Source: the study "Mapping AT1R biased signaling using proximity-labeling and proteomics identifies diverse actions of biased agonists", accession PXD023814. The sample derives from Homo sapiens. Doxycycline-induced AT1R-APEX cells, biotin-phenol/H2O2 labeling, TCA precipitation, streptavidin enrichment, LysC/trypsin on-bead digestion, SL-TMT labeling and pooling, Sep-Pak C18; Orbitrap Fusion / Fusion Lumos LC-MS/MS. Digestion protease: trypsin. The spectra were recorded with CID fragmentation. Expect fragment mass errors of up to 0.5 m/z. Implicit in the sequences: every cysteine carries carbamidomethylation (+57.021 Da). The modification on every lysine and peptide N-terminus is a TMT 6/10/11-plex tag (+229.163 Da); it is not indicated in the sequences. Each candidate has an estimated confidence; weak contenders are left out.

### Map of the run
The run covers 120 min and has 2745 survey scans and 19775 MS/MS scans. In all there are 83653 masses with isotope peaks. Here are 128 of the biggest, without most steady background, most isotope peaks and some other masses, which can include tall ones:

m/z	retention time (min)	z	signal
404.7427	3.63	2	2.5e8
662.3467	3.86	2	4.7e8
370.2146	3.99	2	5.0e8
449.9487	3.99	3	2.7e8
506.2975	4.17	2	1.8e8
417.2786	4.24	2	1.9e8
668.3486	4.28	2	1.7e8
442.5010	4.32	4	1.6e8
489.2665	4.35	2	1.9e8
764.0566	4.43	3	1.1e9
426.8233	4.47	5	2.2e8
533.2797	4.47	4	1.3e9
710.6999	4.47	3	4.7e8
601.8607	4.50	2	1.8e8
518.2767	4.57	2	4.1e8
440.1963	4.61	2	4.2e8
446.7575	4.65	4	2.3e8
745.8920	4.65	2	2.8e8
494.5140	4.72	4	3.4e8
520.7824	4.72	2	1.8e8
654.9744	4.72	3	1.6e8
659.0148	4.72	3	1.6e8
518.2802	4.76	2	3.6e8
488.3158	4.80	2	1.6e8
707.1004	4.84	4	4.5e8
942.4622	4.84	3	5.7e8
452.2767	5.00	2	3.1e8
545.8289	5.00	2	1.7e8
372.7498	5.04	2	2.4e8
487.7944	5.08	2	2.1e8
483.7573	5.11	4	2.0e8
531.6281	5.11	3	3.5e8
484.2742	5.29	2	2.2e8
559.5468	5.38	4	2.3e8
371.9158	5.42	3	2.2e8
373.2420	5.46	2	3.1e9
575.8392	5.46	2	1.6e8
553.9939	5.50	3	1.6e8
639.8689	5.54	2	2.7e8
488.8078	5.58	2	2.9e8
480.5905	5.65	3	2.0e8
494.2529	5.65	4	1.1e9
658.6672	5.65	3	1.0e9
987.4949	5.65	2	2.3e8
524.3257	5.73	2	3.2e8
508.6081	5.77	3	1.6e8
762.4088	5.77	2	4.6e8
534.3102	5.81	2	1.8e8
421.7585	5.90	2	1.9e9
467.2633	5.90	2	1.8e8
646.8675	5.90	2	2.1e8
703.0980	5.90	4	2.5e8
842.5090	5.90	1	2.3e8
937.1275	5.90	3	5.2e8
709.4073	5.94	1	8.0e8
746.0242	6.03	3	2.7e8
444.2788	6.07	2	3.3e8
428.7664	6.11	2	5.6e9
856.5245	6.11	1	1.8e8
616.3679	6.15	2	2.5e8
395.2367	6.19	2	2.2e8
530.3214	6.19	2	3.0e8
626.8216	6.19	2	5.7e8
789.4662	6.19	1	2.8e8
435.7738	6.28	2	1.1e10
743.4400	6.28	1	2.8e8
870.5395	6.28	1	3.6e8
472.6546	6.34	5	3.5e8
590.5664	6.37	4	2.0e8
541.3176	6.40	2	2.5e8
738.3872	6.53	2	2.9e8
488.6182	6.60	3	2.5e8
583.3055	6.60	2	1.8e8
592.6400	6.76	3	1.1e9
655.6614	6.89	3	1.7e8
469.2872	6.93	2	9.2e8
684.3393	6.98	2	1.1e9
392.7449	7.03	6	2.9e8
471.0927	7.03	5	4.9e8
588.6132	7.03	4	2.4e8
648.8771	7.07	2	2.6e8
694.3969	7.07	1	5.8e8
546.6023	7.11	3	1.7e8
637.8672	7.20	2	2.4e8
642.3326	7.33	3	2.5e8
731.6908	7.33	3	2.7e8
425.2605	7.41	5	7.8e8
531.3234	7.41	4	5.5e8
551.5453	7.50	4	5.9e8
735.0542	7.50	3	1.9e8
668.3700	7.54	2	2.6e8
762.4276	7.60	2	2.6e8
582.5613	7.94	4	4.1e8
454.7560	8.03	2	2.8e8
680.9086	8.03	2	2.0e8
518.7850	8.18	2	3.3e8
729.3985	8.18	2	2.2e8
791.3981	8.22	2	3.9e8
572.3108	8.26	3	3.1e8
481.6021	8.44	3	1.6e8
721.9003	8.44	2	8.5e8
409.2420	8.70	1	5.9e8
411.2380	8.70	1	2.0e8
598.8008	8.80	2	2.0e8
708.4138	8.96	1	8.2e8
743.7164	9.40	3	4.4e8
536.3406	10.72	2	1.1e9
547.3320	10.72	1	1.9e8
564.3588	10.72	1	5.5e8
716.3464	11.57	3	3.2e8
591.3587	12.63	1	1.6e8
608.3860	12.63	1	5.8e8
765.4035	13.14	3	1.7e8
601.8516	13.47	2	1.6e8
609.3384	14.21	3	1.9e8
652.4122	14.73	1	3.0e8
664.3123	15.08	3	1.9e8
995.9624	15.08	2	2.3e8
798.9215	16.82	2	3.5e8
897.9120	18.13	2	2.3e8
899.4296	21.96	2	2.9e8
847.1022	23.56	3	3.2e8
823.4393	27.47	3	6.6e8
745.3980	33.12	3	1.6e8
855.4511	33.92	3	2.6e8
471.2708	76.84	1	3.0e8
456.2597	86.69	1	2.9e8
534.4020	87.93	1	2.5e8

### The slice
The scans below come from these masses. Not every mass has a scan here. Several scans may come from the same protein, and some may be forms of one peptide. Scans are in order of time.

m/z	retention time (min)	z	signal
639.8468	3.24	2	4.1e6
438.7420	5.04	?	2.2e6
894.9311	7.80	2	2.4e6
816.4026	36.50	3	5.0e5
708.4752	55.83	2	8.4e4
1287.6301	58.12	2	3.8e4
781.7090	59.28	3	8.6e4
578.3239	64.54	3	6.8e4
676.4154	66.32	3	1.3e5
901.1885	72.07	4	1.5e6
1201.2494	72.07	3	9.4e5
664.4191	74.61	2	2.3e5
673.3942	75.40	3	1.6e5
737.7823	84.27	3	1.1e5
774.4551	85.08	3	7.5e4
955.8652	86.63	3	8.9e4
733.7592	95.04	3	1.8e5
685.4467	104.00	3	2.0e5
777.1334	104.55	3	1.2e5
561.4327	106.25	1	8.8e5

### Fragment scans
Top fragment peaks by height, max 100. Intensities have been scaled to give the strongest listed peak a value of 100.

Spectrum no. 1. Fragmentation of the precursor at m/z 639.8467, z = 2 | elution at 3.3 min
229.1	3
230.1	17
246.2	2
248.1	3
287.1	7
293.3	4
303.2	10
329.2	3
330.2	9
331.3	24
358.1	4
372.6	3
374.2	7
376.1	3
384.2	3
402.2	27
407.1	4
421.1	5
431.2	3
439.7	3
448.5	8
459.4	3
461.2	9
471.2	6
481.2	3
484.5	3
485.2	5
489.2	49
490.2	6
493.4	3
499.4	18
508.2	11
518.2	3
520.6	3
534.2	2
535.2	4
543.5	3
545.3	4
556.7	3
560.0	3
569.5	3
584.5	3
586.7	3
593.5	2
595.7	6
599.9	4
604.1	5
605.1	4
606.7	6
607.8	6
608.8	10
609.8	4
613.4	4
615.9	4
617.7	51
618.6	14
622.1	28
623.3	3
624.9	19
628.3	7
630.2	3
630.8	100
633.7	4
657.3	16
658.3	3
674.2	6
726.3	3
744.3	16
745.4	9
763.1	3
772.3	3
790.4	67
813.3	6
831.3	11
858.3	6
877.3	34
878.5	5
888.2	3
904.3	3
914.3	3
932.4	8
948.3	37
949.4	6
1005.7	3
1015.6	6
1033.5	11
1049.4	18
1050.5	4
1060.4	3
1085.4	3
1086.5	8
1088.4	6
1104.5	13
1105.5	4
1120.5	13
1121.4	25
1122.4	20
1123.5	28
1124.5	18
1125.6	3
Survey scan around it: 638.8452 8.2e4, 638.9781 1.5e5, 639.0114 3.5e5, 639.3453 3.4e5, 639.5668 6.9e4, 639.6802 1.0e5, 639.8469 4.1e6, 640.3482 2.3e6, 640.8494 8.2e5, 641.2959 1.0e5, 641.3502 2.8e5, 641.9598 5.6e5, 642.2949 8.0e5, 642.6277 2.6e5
Labelled peaks:
246.2 → y2
535.2 → y5
622.1 → y6
790.4 → y8
877.3 → y9
948.3 → y10
331.3 → b1
402.2 → b2
489.2 → b3
657.3 → b5
744.3 → b6
831.3 → b7
932.4 → b8
1033.5 → b9
1104.5 → b10
229.1 → y2-NH3
330.2 → y3-NH3
431.2 → y4-NH3
518.2 → y5-NH3
604.1 → y6-H2O
772.3 → y8-H2O
384.2 → b2-H2O
471.2 → b3-H2O
726.3 → b6-H2O
813.3 → b7-H2O
1086.5 → b10-H2O
303.2 → a1
374.2 → a2
461.2 → a3
630.8 → parent-H2O 2+
490.2 → b3 13C
658.3 → b5 13C
745.4 → b6 13C
878.5 → y9 13C
949.4 → y10 13C
1105.5 → b10 13C
Peptide call: TASPASSTTAR [99%]

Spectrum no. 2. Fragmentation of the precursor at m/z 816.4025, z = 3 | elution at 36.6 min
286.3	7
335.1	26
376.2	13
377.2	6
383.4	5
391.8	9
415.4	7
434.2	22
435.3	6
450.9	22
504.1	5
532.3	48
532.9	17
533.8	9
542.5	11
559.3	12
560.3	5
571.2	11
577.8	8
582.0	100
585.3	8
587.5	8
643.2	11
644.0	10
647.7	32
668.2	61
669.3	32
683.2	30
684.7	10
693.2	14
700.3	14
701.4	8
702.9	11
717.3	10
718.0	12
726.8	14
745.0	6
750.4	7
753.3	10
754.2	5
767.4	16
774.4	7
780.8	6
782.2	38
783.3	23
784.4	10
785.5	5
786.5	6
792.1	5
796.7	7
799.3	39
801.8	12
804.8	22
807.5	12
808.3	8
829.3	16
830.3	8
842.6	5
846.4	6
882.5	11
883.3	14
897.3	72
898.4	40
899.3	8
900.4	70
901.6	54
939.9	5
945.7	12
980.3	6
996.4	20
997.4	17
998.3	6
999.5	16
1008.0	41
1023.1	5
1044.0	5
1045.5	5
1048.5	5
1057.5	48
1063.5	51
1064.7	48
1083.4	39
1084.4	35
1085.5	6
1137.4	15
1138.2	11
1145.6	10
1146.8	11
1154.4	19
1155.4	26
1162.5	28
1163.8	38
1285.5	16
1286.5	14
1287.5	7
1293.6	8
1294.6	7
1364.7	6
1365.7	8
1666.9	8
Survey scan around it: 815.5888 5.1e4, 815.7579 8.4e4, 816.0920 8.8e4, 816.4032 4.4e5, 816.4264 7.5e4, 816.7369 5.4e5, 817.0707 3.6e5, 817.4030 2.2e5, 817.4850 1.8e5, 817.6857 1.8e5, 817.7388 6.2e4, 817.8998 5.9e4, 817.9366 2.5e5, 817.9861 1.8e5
Labelled peaks:
335.1 → y2
434.2 → y3
571.2 → y4
286.3 → y4 2+
668.2 → y5
782.2 → y6
391.8 → y6 2+
897.3 → y7
996.4 → y8
1083.4 → y9
542.5 → y9 2+
1154.4 → y10
577.8 → y10 2+
1285.5 → y11
643.2 → y11 2+
693.2 → y12 2+
774.4 → y13 2+
585.3 → b3
700.3 → b4
829.3 → b5
900.4 → b6
450.9 → b6 2+
1063.5 → b7
532.3 → b7 2+
1162.5 → b8
1293.6 → b9
647.7 → b9 2+
1364.7 → b10
726.8 → b11 2+
1008.0 → b16 2+
717.3 → b11-H2O 2+
1137.4 → y10-NH3 or b18 2+
435.3 → y3 13C
669.3 → y5 13C
701.4 → b4 13C
783.3 → y6 13C
830.3 → b5 13C
898.4 → y7 13C
1286.5 → y11 13C
1294.6 → b9 13C
Peptide call: EILDEAYVMASVDNPHVCR [99%]

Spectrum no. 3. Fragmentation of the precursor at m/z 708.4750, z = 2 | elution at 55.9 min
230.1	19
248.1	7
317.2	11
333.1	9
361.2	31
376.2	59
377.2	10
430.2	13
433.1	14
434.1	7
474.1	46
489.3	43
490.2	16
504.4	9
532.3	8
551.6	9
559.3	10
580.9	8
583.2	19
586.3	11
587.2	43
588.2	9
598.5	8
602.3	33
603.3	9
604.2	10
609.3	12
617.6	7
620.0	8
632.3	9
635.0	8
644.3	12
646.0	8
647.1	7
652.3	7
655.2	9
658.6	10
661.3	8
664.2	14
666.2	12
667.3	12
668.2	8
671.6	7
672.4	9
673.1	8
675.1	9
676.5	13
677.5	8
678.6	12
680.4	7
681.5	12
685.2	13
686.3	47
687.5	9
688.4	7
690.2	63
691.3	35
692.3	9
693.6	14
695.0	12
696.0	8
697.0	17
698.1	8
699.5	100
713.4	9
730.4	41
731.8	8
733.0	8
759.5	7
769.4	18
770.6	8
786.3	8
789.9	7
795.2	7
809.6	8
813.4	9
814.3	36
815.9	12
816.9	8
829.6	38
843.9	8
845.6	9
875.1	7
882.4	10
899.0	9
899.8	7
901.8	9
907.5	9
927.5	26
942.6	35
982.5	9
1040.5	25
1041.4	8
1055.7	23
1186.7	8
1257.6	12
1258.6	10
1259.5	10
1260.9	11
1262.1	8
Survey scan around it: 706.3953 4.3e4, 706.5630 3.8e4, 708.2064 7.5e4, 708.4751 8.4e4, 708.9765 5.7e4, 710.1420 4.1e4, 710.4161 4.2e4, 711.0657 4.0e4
Labelled peaks:
376.2 → y1
489.3 → y2
602.3 → y3
730.4 → y4
829.6 → y5
942.6 → y6
1055.7 → y7
361.2 → b1
474.1 → b2
587.2 → b3
686.3 → b4
814.3 → b5
927.5 → b6
1040.5 → b7
333.1 → a1
559.3 → a3
786.3 → a5
699.5 → parent-H2O 2+
377.2 → y1 13C
490.2 → y2 13C
588.2 → b3 13C
603.3 → y3 13C
687.5 → b4 13C
1041.4 → b7 13C
Peptide call: MILVQILK [99%]

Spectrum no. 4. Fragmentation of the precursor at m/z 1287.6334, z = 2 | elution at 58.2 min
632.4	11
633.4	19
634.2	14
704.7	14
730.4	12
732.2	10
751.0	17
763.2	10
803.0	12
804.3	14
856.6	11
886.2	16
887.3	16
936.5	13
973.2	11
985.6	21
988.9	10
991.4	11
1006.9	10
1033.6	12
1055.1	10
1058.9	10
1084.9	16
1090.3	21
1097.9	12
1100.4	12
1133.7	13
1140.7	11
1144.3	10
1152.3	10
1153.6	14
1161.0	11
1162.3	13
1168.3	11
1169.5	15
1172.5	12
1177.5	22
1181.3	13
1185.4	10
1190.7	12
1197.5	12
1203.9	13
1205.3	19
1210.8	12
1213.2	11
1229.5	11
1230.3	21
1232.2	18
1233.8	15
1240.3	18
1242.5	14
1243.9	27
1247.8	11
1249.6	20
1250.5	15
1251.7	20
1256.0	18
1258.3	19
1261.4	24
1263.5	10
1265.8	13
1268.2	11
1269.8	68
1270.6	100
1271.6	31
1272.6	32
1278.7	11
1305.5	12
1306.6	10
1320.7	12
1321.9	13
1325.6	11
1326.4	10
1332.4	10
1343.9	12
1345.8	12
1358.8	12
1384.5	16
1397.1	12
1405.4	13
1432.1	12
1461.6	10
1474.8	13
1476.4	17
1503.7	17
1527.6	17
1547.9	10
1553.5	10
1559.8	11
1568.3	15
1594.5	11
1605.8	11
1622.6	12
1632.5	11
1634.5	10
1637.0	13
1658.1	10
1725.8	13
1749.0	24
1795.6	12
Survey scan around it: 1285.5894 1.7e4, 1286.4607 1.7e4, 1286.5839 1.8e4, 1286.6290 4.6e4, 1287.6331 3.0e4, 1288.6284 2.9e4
Labelled peaks: none made
Peptide call: no confident match

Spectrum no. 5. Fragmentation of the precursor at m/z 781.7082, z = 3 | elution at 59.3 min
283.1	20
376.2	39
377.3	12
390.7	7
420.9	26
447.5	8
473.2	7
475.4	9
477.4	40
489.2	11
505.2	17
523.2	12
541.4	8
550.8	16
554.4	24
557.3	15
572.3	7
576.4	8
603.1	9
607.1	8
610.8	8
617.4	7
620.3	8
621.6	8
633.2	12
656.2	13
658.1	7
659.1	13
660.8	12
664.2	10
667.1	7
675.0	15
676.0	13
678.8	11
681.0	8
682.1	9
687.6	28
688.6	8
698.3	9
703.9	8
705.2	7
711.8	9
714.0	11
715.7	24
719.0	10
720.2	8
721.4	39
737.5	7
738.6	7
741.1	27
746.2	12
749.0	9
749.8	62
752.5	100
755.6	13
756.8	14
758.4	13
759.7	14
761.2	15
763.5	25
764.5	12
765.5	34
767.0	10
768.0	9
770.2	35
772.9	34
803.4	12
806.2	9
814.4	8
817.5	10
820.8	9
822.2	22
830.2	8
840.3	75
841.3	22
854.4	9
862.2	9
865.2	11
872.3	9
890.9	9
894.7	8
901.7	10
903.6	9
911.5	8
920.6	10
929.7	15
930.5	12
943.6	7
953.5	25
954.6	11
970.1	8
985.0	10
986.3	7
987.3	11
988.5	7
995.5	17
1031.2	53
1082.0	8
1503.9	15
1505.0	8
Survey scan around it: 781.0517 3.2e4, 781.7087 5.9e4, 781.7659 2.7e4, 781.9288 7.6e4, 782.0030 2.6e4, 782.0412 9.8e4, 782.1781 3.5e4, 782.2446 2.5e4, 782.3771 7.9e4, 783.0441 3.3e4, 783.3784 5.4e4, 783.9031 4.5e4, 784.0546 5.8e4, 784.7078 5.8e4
Labelled peaks:
283.1 → y2
840.3 → y7
987.3 → y8
953.5 → b7
477.4 → b7 2+
621.6 → b9 2+
678.8 → b10 2+
752.5 → b11 2+
995.5 → b15 2+
1031.2 → b16 2+
986.3 → b15-H2O 2+
841.3 → y7 13C
954.6 → b7 13C
Peptide call: ATPIEVLCENFPEEMATY [90%]

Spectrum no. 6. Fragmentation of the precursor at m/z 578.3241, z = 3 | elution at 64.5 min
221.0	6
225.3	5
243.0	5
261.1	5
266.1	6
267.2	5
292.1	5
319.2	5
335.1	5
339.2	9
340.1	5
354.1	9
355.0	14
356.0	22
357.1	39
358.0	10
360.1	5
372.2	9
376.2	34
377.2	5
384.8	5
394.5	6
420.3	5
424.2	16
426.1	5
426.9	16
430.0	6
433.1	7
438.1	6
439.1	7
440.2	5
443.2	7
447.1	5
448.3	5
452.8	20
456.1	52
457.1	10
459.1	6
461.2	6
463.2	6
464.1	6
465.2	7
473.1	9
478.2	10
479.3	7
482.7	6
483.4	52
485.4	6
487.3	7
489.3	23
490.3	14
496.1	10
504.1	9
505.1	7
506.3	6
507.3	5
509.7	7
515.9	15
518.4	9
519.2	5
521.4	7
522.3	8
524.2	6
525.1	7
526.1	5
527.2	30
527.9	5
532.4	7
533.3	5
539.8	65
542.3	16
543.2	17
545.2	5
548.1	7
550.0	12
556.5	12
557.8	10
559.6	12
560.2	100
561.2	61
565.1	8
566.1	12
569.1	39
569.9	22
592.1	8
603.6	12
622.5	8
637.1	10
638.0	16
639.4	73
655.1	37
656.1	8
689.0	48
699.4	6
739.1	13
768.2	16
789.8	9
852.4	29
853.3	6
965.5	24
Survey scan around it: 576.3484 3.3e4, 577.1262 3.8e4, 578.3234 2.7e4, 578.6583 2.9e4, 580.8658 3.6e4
Labelled peaks:
243.0 → y2
357.1 → y3
456.1 → y4
527.2 → y5
655.1 → y6
768.2 → y7
852.4 → b5
965.5 → b6
483.4 → b6 2+
539.8 → b7 2+
639.4 → b9 2+
689.0 → b10 2+
789.8 → b12 2+
438.1 → y4-H2O
439.1 → y4-NH3
358.0 → y3 13C
457.1 → y4 13C
656.1 → y6 13C
853.3 → b5 13C
Peptide call: TNFFLLLQAVNSH [99%]

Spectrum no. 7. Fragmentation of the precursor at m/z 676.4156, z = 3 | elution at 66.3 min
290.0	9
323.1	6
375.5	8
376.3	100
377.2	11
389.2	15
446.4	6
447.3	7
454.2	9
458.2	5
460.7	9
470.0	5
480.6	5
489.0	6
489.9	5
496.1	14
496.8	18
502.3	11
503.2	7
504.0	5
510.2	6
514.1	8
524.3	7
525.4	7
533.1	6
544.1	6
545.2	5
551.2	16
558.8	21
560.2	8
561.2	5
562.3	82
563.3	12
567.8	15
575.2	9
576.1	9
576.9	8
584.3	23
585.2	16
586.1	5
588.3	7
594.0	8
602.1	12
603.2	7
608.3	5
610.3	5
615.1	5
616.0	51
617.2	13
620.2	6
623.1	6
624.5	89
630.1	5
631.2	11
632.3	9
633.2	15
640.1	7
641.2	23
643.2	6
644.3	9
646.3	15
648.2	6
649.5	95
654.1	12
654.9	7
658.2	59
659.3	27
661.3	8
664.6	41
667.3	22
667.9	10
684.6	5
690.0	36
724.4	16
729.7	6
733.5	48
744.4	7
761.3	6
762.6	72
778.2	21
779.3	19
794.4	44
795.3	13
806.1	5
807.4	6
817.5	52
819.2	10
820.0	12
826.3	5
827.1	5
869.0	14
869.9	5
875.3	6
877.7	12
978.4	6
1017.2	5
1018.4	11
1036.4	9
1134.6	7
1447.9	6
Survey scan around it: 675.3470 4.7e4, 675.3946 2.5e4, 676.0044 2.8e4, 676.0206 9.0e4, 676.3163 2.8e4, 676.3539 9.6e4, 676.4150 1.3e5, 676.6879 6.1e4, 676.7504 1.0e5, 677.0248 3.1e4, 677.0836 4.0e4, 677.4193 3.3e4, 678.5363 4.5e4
Labelled peaks:
376.3 → y1
562.3 → y2
649.5 → y3
762.6 → y4
525.4 → y7 2+
807.4 → y13 2+
584.3 → b4
794.4 → b6
446.4 → b7 2+
690.0 → b12 2+
733.5 → b13 2+
744.4 → y4-H2O
567.8 → b10-H2O 2+
624.5 → b11-H2O 2+
1447.9 → b13-H2O
817.5 → b14-H2O 2+
377.2 → y1 13C
563.3 → y2 13C
795.3 → b6 13C
Peptide call: AIGLPLPSSSILSWK [99%]

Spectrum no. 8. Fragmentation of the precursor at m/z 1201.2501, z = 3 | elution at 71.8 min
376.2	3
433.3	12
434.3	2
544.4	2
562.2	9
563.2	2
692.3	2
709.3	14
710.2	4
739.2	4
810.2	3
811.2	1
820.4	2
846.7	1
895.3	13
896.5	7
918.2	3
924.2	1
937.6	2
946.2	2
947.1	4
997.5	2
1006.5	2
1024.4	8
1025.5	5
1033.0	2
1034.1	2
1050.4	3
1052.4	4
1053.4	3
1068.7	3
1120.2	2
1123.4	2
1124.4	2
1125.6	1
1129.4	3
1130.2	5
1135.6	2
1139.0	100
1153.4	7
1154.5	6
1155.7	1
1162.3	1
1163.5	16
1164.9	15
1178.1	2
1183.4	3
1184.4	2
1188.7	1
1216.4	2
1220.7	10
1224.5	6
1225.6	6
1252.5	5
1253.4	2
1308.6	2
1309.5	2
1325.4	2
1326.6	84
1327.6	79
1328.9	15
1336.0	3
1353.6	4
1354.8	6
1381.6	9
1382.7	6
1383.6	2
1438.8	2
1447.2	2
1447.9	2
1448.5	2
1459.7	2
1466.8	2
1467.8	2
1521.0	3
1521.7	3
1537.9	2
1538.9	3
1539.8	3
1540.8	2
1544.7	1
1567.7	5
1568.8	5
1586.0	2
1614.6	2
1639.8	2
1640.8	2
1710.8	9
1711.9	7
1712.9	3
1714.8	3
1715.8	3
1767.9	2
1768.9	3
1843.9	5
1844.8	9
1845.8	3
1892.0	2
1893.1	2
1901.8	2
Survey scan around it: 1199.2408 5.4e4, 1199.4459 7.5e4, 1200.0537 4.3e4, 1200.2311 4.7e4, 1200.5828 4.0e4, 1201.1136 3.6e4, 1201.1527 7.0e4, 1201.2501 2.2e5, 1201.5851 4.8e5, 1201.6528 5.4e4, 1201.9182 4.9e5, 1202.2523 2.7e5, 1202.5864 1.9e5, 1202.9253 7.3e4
Labelled peaks:
376.2 → y1
433.3 → y2
562.2 → y3
709.3 → y4
895.3 → y5
1024.4 → y6
1153.4 → y7
1224.5 → y8
1353.6 → y9
1466.8 → y10
1139.0 → y19 2+
820.4 → b5
1050.4 → b7
1163.5 → b8
1326.6 → b9
1639.8 → b12
1710.8 → b13
434.3 → y2 13C
563.2 → y3 13C
710.2 → y4 13C
1025.5 → y6 13C
1154.5 → y7 13C
1225.6 → y8 13C
1327.6 → b9 13C
1467.8 → y10 13C
1640.8 → b12 13C
1711.9 → b13 13C
Peptide call: SDLFQDDLYPDTAGPEAALEAEEWFEGK [99%]

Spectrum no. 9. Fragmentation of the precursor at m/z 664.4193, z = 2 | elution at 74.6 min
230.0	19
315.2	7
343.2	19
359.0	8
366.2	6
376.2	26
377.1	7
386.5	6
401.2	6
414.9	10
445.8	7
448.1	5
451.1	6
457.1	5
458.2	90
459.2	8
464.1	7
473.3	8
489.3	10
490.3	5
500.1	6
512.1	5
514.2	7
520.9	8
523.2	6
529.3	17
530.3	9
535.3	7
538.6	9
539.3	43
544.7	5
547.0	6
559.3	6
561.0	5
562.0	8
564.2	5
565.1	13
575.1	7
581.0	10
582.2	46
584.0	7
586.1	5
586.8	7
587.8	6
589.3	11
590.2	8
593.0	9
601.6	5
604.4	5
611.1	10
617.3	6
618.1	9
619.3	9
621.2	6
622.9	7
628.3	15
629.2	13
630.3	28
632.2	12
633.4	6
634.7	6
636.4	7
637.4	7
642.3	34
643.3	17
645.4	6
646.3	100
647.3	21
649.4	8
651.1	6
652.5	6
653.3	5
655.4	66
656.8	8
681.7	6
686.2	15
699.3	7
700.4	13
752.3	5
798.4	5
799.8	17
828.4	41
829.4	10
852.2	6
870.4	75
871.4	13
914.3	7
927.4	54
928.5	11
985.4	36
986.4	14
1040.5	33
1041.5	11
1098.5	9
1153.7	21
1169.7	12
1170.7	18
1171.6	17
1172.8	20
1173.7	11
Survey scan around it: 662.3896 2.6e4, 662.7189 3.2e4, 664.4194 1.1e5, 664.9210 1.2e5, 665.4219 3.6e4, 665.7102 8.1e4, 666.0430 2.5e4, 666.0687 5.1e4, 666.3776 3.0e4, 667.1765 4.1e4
Labelled peaks:
401.2 → y3
686.2 → y5
870.4 → y7
985.4 → y8
343.2 → b1
458.2 → b2
529.3 → b3
642.3 → b4
828.4 → b5
927.4 → b6
1040.5 → b7
1153.7 → b8
315.2 → a1
655.4 → parent-H2O 2+
459.2 → b2 13C
643.3 → b4 13C
829.4 → b5 13C
871.4 → y7 13C
928.5 → b6 13C
986.4 → y8 13C
1041.5 → b7 13C
Peptide call: LDALWVLLR [99%]

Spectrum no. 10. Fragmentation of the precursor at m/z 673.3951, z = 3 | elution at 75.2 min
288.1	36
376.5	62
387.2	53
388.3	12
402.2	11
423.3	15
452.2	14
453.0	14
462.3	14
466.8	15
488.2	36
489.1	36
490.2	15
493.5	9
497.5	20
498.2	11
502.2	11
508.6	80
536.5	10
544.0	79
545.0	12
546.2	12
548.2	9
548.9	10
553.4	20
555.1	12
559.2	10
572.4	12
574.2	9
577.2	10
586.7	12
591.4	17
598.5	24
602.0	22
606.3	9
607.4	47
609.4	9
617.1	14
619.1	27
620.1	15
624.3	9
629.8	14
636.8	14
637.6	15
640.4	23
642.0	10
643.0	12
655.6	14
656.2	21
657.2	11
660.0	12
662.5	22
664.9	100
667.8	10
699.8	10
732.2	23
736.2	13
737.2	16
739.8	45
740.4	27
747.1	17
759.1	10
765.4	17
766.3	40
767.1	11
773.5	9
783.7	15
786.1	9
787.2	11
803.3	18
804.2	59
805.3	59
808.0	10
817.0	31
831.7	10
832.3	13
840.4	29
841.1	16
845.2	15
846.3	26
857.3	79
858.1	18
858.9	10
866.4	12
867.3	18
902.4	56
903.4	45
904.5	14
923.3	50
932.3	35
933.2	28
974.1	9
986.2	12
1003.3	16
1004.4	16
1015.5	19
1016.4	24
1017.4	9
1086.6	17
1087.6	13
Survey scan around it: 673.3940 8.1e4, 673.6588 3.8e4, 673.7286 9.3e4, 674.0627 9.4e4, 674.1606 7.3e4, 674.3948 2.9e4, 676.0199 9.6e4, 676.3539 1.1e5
Labelled peaks:
288.1 → y2
387.2 → y3
488.2 → y4
804.2 → y7
932.3 → y8
466.8 → y8 2+
1003.3 → y9
502.2 → y9 2+
902.4 → b6
1015.5 → b7
1086.6 → b8
544.0 → b8 2+
766.3 → b12 2+
619.1 → y5 or b3
388.3 → y3 13C
1087.6 → b8 13C
Peptide call: FLELIGIAQGQMTVLR [99%]

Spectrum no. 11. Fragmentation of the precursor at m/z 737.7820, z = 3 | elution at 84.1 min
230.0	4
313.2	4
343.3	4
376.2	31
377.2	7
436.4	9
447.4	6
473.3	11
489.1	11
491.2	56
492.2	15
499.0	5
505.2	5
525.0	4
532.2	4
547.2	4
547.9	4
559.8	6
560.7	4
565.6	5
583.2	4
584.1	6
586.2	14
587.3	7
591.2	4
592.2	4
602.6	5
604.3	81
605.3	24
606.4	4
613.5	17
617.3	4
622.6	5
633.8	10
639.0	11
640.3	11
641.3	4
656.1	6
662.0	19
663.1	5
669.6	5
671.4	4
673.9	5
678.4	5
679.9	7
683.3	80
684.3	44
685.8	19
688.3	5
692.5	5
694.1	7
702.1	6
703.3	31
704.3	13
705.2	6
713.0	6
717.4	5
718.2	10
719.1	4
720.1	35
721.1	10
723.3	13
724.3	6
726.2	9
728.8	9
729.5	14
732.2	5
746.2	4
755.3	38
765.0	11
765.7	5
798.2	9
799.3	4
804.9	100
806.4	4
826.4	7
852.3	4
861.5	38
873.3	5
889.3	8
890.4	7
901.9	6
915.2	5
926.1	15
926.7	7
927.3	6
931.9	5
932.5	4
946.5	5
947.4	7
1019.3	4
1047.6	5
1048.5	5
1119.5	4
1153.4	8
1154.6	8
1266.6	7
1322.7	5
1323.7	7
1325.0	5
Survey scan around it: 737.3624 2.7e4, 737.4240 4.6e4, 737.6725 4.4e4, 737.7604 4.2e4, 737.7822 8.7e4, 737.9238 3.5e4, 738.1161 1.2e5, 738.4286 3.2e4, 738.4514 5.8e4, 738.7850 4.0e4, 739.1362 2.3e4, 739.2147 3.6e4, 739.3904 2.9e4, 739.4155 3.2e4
Labelled peaks:
376.2 → y1
491.2 → y2
604.3 → y3
703.3 → y4
946.5 → y6
639.0 → y9 2+
765.0 → y12 2+
683.3 → b5
1047.6 → b9
559.8 → b10 2+
633.8 → b11 2+
1322.7 → b12
662.0 → b12 2+
755.3 → b13 2+
804.9 → b14 2+
586.2 → y3-H2O
926.1 → y16-H2O 2+
377.2 → y1 13C
492.2 → y2 13C
605.3 → y3 13C
684.3 → b5 13C
704.3 → y4 13C
Peptide call: ILGGIPGPIAFGWVIDK [99%]

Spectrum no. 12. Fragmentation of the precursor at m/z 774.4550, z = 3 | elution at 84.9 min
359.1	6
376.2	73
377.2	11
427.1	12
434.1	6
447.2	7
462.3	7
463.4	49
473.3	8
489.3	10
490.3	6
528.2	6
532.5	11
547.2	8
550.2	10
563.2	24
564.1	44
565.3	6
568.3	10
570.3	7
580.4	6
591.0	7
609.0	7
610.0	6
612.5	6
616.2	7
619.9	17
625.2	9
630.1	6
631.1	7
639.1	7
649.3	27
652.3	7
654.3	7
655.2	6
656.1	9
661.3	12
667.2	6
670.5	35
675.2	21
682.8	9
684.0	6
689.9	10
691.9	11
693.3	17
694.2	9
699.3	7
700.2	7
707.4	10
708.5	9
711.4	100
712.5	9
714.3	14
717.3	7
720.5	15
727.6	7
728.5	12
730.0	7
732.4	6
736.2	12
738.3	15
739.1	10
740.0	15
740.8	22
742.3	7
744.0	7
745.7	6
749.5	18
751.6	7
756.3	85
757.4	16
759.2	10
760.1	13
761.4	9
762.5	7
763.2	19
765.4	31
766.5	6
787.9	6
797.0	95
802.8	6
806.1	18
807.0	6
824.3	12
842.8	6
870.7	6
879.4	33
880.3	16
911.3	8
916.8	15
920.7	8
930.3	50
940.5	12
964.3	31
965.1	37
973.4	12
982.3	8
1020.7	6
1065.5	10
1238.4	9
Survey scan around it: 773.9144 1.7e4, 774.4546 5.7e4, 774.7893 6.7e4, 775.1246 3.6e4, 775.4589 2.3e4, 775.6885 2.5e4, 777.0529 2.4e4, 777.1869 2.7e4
Labelled peaks:
376.2 → y1
564.1 → y3
711.4 → y4
824.3 → y5
570.3 → b3
699.3 → b4
940.5 → b6
563.2 → b8 2+
619.9 → b9 2+
670.5 → b10 2+
749.5 → b12 2+
806.1 → b13 2+
879.4 → b14 2+
930.3 → b15 2+
973.4 → b16 2+
693.3 → y4-H2O
689.9 → b11-H2O 2+
797.0 → b13-H2O 2+
463.4 → y2 or y6 2+
377.2 → y1 13C
565.3 → y3 13C
694.2 → y4-H2O 13C
712.5 → y4 13C
Peptide call: NILEQINALTGTLFTSK [99%]

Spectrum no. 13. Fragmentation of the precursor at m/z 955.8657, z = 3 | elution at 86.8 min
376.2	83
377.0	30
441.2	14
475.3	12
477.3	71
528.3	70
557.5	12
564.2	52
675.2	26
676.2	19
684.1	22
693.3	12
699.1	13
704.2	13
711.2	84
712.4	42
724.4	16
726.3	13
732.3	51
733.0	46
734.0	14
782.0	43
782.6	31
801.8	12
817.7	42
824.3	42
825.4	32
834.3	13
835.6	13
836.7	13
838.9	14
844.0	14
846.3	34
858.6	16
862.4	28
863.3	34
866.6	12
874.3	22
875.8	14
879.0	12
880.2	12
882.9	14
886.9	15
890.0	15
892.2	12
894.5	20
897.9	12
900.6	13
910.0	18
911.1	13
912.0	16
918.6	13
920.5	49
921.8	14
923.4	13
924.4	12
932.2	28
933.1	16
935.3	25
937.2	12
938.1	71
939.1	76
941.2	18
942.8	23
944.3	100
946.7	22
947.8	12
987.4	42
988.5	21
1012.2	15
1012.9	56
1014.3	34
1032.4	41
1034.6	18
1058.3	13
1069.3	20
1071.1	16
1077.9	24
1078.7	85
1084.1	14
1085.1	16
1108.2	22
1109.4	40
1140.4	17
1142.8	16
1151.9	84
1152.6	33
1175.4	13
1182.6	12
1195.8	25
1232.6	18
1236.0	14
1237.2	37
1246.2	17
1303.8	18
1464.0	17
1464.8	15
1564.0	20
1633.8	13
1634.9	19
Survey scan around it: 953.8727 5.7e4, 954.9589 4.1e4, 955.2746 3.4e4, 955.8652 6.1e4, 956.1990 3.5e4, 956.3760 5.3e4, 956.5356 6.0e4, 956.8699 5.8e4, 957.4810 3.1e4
Labelled peaks:
376.2 → y1
477.3 → y2
564.2 → y3
711.2 → y4
824.3 → y5
987.4 → y6
1175.4 → y8
1232.6 → y9
1140.4 → y19 2+
894.5 → b6
732.3 → b11 2+
782.0 → b12 2+
1633.8 → b13
817.7 → b13 2+
846.3 → b14 2+
1151.9 → b19 2+
712.4 → y4 13C
988.5 → y6 13C
Peptide call: FPLGSYTIQNIVAGSTYLFSTK [99%]

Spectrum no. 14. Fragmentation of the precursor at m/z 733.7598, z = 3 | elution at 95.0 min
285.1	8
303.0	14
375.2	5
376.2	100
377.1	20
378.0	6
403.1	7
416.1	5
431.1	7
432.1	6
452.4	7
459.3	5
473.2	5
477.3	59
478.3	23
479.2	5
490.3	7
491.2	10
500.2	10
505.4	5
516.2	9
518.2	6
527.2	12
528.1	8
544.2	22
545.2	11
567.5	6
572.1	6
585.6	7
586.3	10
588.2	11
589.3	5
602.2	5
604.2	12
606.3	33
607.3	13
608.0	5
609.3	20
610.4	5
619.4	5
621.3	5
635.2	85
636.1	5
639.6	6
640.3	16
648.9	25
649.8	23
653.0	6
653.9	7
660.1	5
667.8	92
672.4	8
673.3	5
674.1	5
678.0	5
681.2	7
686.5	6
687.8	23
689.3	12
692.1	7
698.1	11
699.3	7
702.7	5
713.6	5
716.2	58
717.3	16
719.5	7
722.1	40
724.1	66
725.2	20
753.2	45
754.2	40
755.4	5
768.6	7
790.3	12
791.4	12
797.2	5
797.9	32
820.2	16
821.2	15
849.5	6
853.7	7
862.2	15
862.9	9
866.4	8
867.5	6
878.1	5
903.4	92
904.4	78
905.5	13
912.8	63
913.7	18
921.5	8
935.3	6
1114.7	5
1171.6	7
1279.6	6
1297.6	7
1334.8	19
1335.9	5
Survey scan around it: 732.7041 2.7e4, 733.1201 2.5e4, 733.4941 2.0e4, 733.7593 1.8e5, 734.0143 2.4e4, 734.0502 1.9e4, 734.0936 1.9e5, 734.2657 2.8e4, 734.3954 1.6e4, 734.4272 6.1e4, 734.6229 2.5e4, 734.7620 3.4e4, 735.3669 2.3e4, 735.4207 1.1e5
Labelled peaks:
376.2 → y1
477.3 → y2
606.3 → y3
753.2 → y4
866.4 → y5
544.2 → y7 2+
648.9 → y9 2+
490.3 → b2
604.2 → b3
790.3 → b4
903.4 → b5
667.8 → b9 2+
724.1 → b10 2+
797.9 → b11 2+
862.2 → b12 2+
912.8 → b13 2+
459.3 → y2-H2O
588.2 → y3-H2O
1279.6 → y9-NH3
586.3 → b3-H2O or b8 2+
640.3 → y9-NH3 2+ or y9-H2O 2+
478.3 → y2 13C
607.3 → y3 13C
Peptide call: FLNWIPLGYIFETK [99%]

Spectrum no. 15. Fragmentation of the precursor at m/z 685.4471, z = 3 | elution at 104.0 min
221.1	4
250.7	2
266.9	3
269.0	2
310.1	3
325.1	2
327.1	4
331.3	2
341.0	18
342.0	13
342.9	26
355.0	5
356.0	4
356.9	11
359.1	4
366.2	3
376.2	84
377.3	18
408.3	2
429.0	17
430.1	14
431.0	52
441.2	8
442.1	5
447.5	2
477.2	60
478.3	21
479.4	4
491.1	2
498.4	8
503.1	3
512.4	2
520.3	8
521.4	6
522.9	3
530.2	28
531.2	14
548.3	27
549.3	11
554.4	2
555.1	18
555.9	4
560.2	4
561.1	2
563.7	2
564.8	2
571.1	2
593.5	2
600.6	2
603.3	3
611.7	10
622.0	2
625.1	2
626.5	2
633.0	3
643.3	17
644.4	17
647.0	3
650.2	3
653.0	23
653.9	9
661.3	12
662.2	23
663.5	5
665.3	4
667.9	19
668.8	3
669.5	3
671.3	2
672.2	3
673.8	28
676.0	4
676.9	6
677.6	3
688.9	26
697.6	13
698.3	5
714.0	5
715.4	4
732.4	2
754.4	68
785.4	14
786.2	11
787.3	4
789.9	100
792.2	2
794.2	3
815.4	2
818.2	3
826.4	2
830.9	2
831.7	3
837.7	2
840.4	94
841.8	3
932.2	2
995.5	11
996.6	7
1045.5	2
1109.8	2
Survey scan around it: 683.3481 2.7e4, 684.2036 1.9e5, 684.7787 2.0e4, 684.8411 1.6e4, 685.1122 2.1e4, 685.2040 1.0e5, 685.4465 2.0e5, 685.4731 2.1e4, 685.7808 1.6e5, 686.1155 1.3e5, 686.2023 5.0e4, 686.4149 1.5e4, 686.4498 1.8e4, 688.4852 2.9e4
Labelled peaks:
376.2 → y1
477.2 → y2
548.3 → y3
661.3 → y4
732.4 → y5
785.4 → b5
995.5 → b7
555.1 → b8 2+
611.7 → b9 2+
662.2 → b10 2+
697.6 → b11 2+
754.4 → b12 2+
789.9 → b13 2+
840.4 → b14 2+
643.3 → y4-H2O
715.4 → y5-NH3
653.0 → b10-H2O 2+
530.2 → y8 2+ or y3-H2O
644.4 → y4-NH3 or a4
377.3 → y1 13C
478.3 → y2 13C
549.3 → y3 13C
996.6 → b7 13C
Peptide call: SLELLPIILTALATK [99%]

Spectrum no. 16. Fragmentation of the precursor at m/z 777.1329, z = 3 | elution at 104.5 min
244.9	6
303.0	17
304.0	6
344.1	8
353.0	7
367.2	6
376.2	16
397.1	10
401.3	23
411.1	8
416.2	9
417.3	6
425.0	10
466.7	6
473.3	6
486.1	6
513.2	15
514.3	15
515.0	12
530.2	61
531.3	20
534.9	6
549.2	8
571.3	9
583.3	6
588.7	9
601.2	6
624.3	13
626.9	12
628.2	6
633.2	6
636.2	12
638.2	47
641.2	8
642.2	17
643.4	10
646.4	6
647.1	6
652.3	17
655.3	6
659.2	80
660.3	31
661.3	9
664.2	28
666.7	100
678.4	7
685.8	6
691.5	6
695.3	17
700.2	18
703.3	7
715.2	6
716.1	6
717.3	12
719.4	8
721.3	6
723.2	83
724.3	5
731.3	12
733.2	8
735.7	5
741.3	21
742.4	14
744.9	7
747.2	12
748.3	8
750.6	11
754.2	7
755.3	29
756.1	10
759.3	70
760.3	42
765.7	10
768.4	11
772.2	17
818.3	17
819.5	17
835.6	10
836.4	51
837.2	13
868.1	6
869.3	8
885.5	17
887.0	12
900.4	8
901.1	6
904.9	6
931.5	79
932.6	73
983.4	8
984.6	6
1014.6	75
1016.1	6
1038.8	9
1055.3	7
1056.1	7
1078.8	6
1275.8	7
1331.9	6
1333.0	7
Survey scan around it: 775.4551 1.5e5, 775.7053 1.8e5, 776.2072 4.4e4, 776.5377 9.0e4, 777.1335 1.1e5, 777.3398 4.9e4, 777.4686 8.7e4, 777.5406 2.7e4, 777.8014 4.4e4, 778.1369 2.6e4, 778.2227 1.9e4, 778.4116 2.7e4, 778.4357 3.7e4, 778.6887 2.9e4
Labelled peaks:
303.0 → y2
416.2 → y3
530.2 → y4
659.2 → y5
772.2 → y6
885.5 → y7
655.3 → b4
818.3 → b5
931.5 → b6
666.7 → b10 2+
723.2 → b11 2+
836.4 → b13 2+
900.4 → b14 2+
641.2 → y5-H2O
755.3 → y6-NH3
514.3 → a3
638.2 → b9 2+ or b4-NH3
642.2 → y5-NH3 or y11-H2O 2+
531.3 → y4 13C
660.3 → y5 13C
756.1 → y6-NH3 13C
Peptide call: IAQLYLPFVGLLLENIQR [99%]

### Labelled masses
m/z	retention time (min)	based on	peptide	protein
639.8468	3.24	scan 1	TASPASSTTAR	PDLIM1
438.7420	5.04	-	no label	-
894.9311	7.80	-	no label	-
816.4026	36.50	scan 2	EILDEAYVMASVDNPHVCR	EGFR
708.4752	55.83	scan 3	MILVQILK	XPO1
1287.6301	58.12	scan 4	no label	-
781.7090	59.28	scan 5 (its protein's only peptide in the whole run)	ATPIEVLCENFPEEMATY	CSNK1G2 (or a close relative) (rests on one peptide)
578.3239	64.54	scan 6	TNFFLLLQAVNSH	XPO1
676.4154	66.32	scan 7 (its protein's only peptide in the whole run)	AIGLPLPSSSILSWK	HIP1R (rests on one peptide)
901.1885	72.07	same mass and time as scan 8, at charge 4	SDLFQDDLYPDTAGPEAALEAEEWFEGK	CORO1C
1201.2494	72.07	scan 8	SDLFQDDLYPDTAGPEAALEAEEWFEGK	CORO1C
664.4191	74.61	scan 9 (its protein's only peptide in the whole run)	LDALWVLLR	ANTXR1 (rests on one peptide)
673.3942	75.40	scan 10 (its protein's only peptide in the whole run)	FLELIGIAQGQMTVLR	TYK2 (rests on one peptide)
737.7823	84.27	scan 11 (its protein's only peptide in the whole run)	ILGGIPGPIAFGWVIDK	SLCO4A1 (rests on one peptide)
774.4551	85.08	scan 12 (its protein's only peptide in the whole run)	NILEQINALTGTLFTSK	EFL1 (rests on one peptide)
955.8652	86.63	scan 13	FPLGSYTIQNIVAGSTYLFSTK	LNPEP
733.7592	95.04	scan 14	FLNWIPLGYIFETK	XPO1
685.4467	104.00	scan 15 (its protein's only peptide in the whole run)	SLELLPIILTALATK	FANCI (rests on one peptide)
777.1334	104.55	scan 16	IAQLYLPFVGLLLENIQR	DOCK11
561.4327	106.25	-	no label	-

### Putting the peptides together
- Scans 3, 6 and 14: 3 peptides of Exportin-1 (XPO1, O14980). These scans cover residues 132-139, 232-245 and 846-858 of its 1071 residues.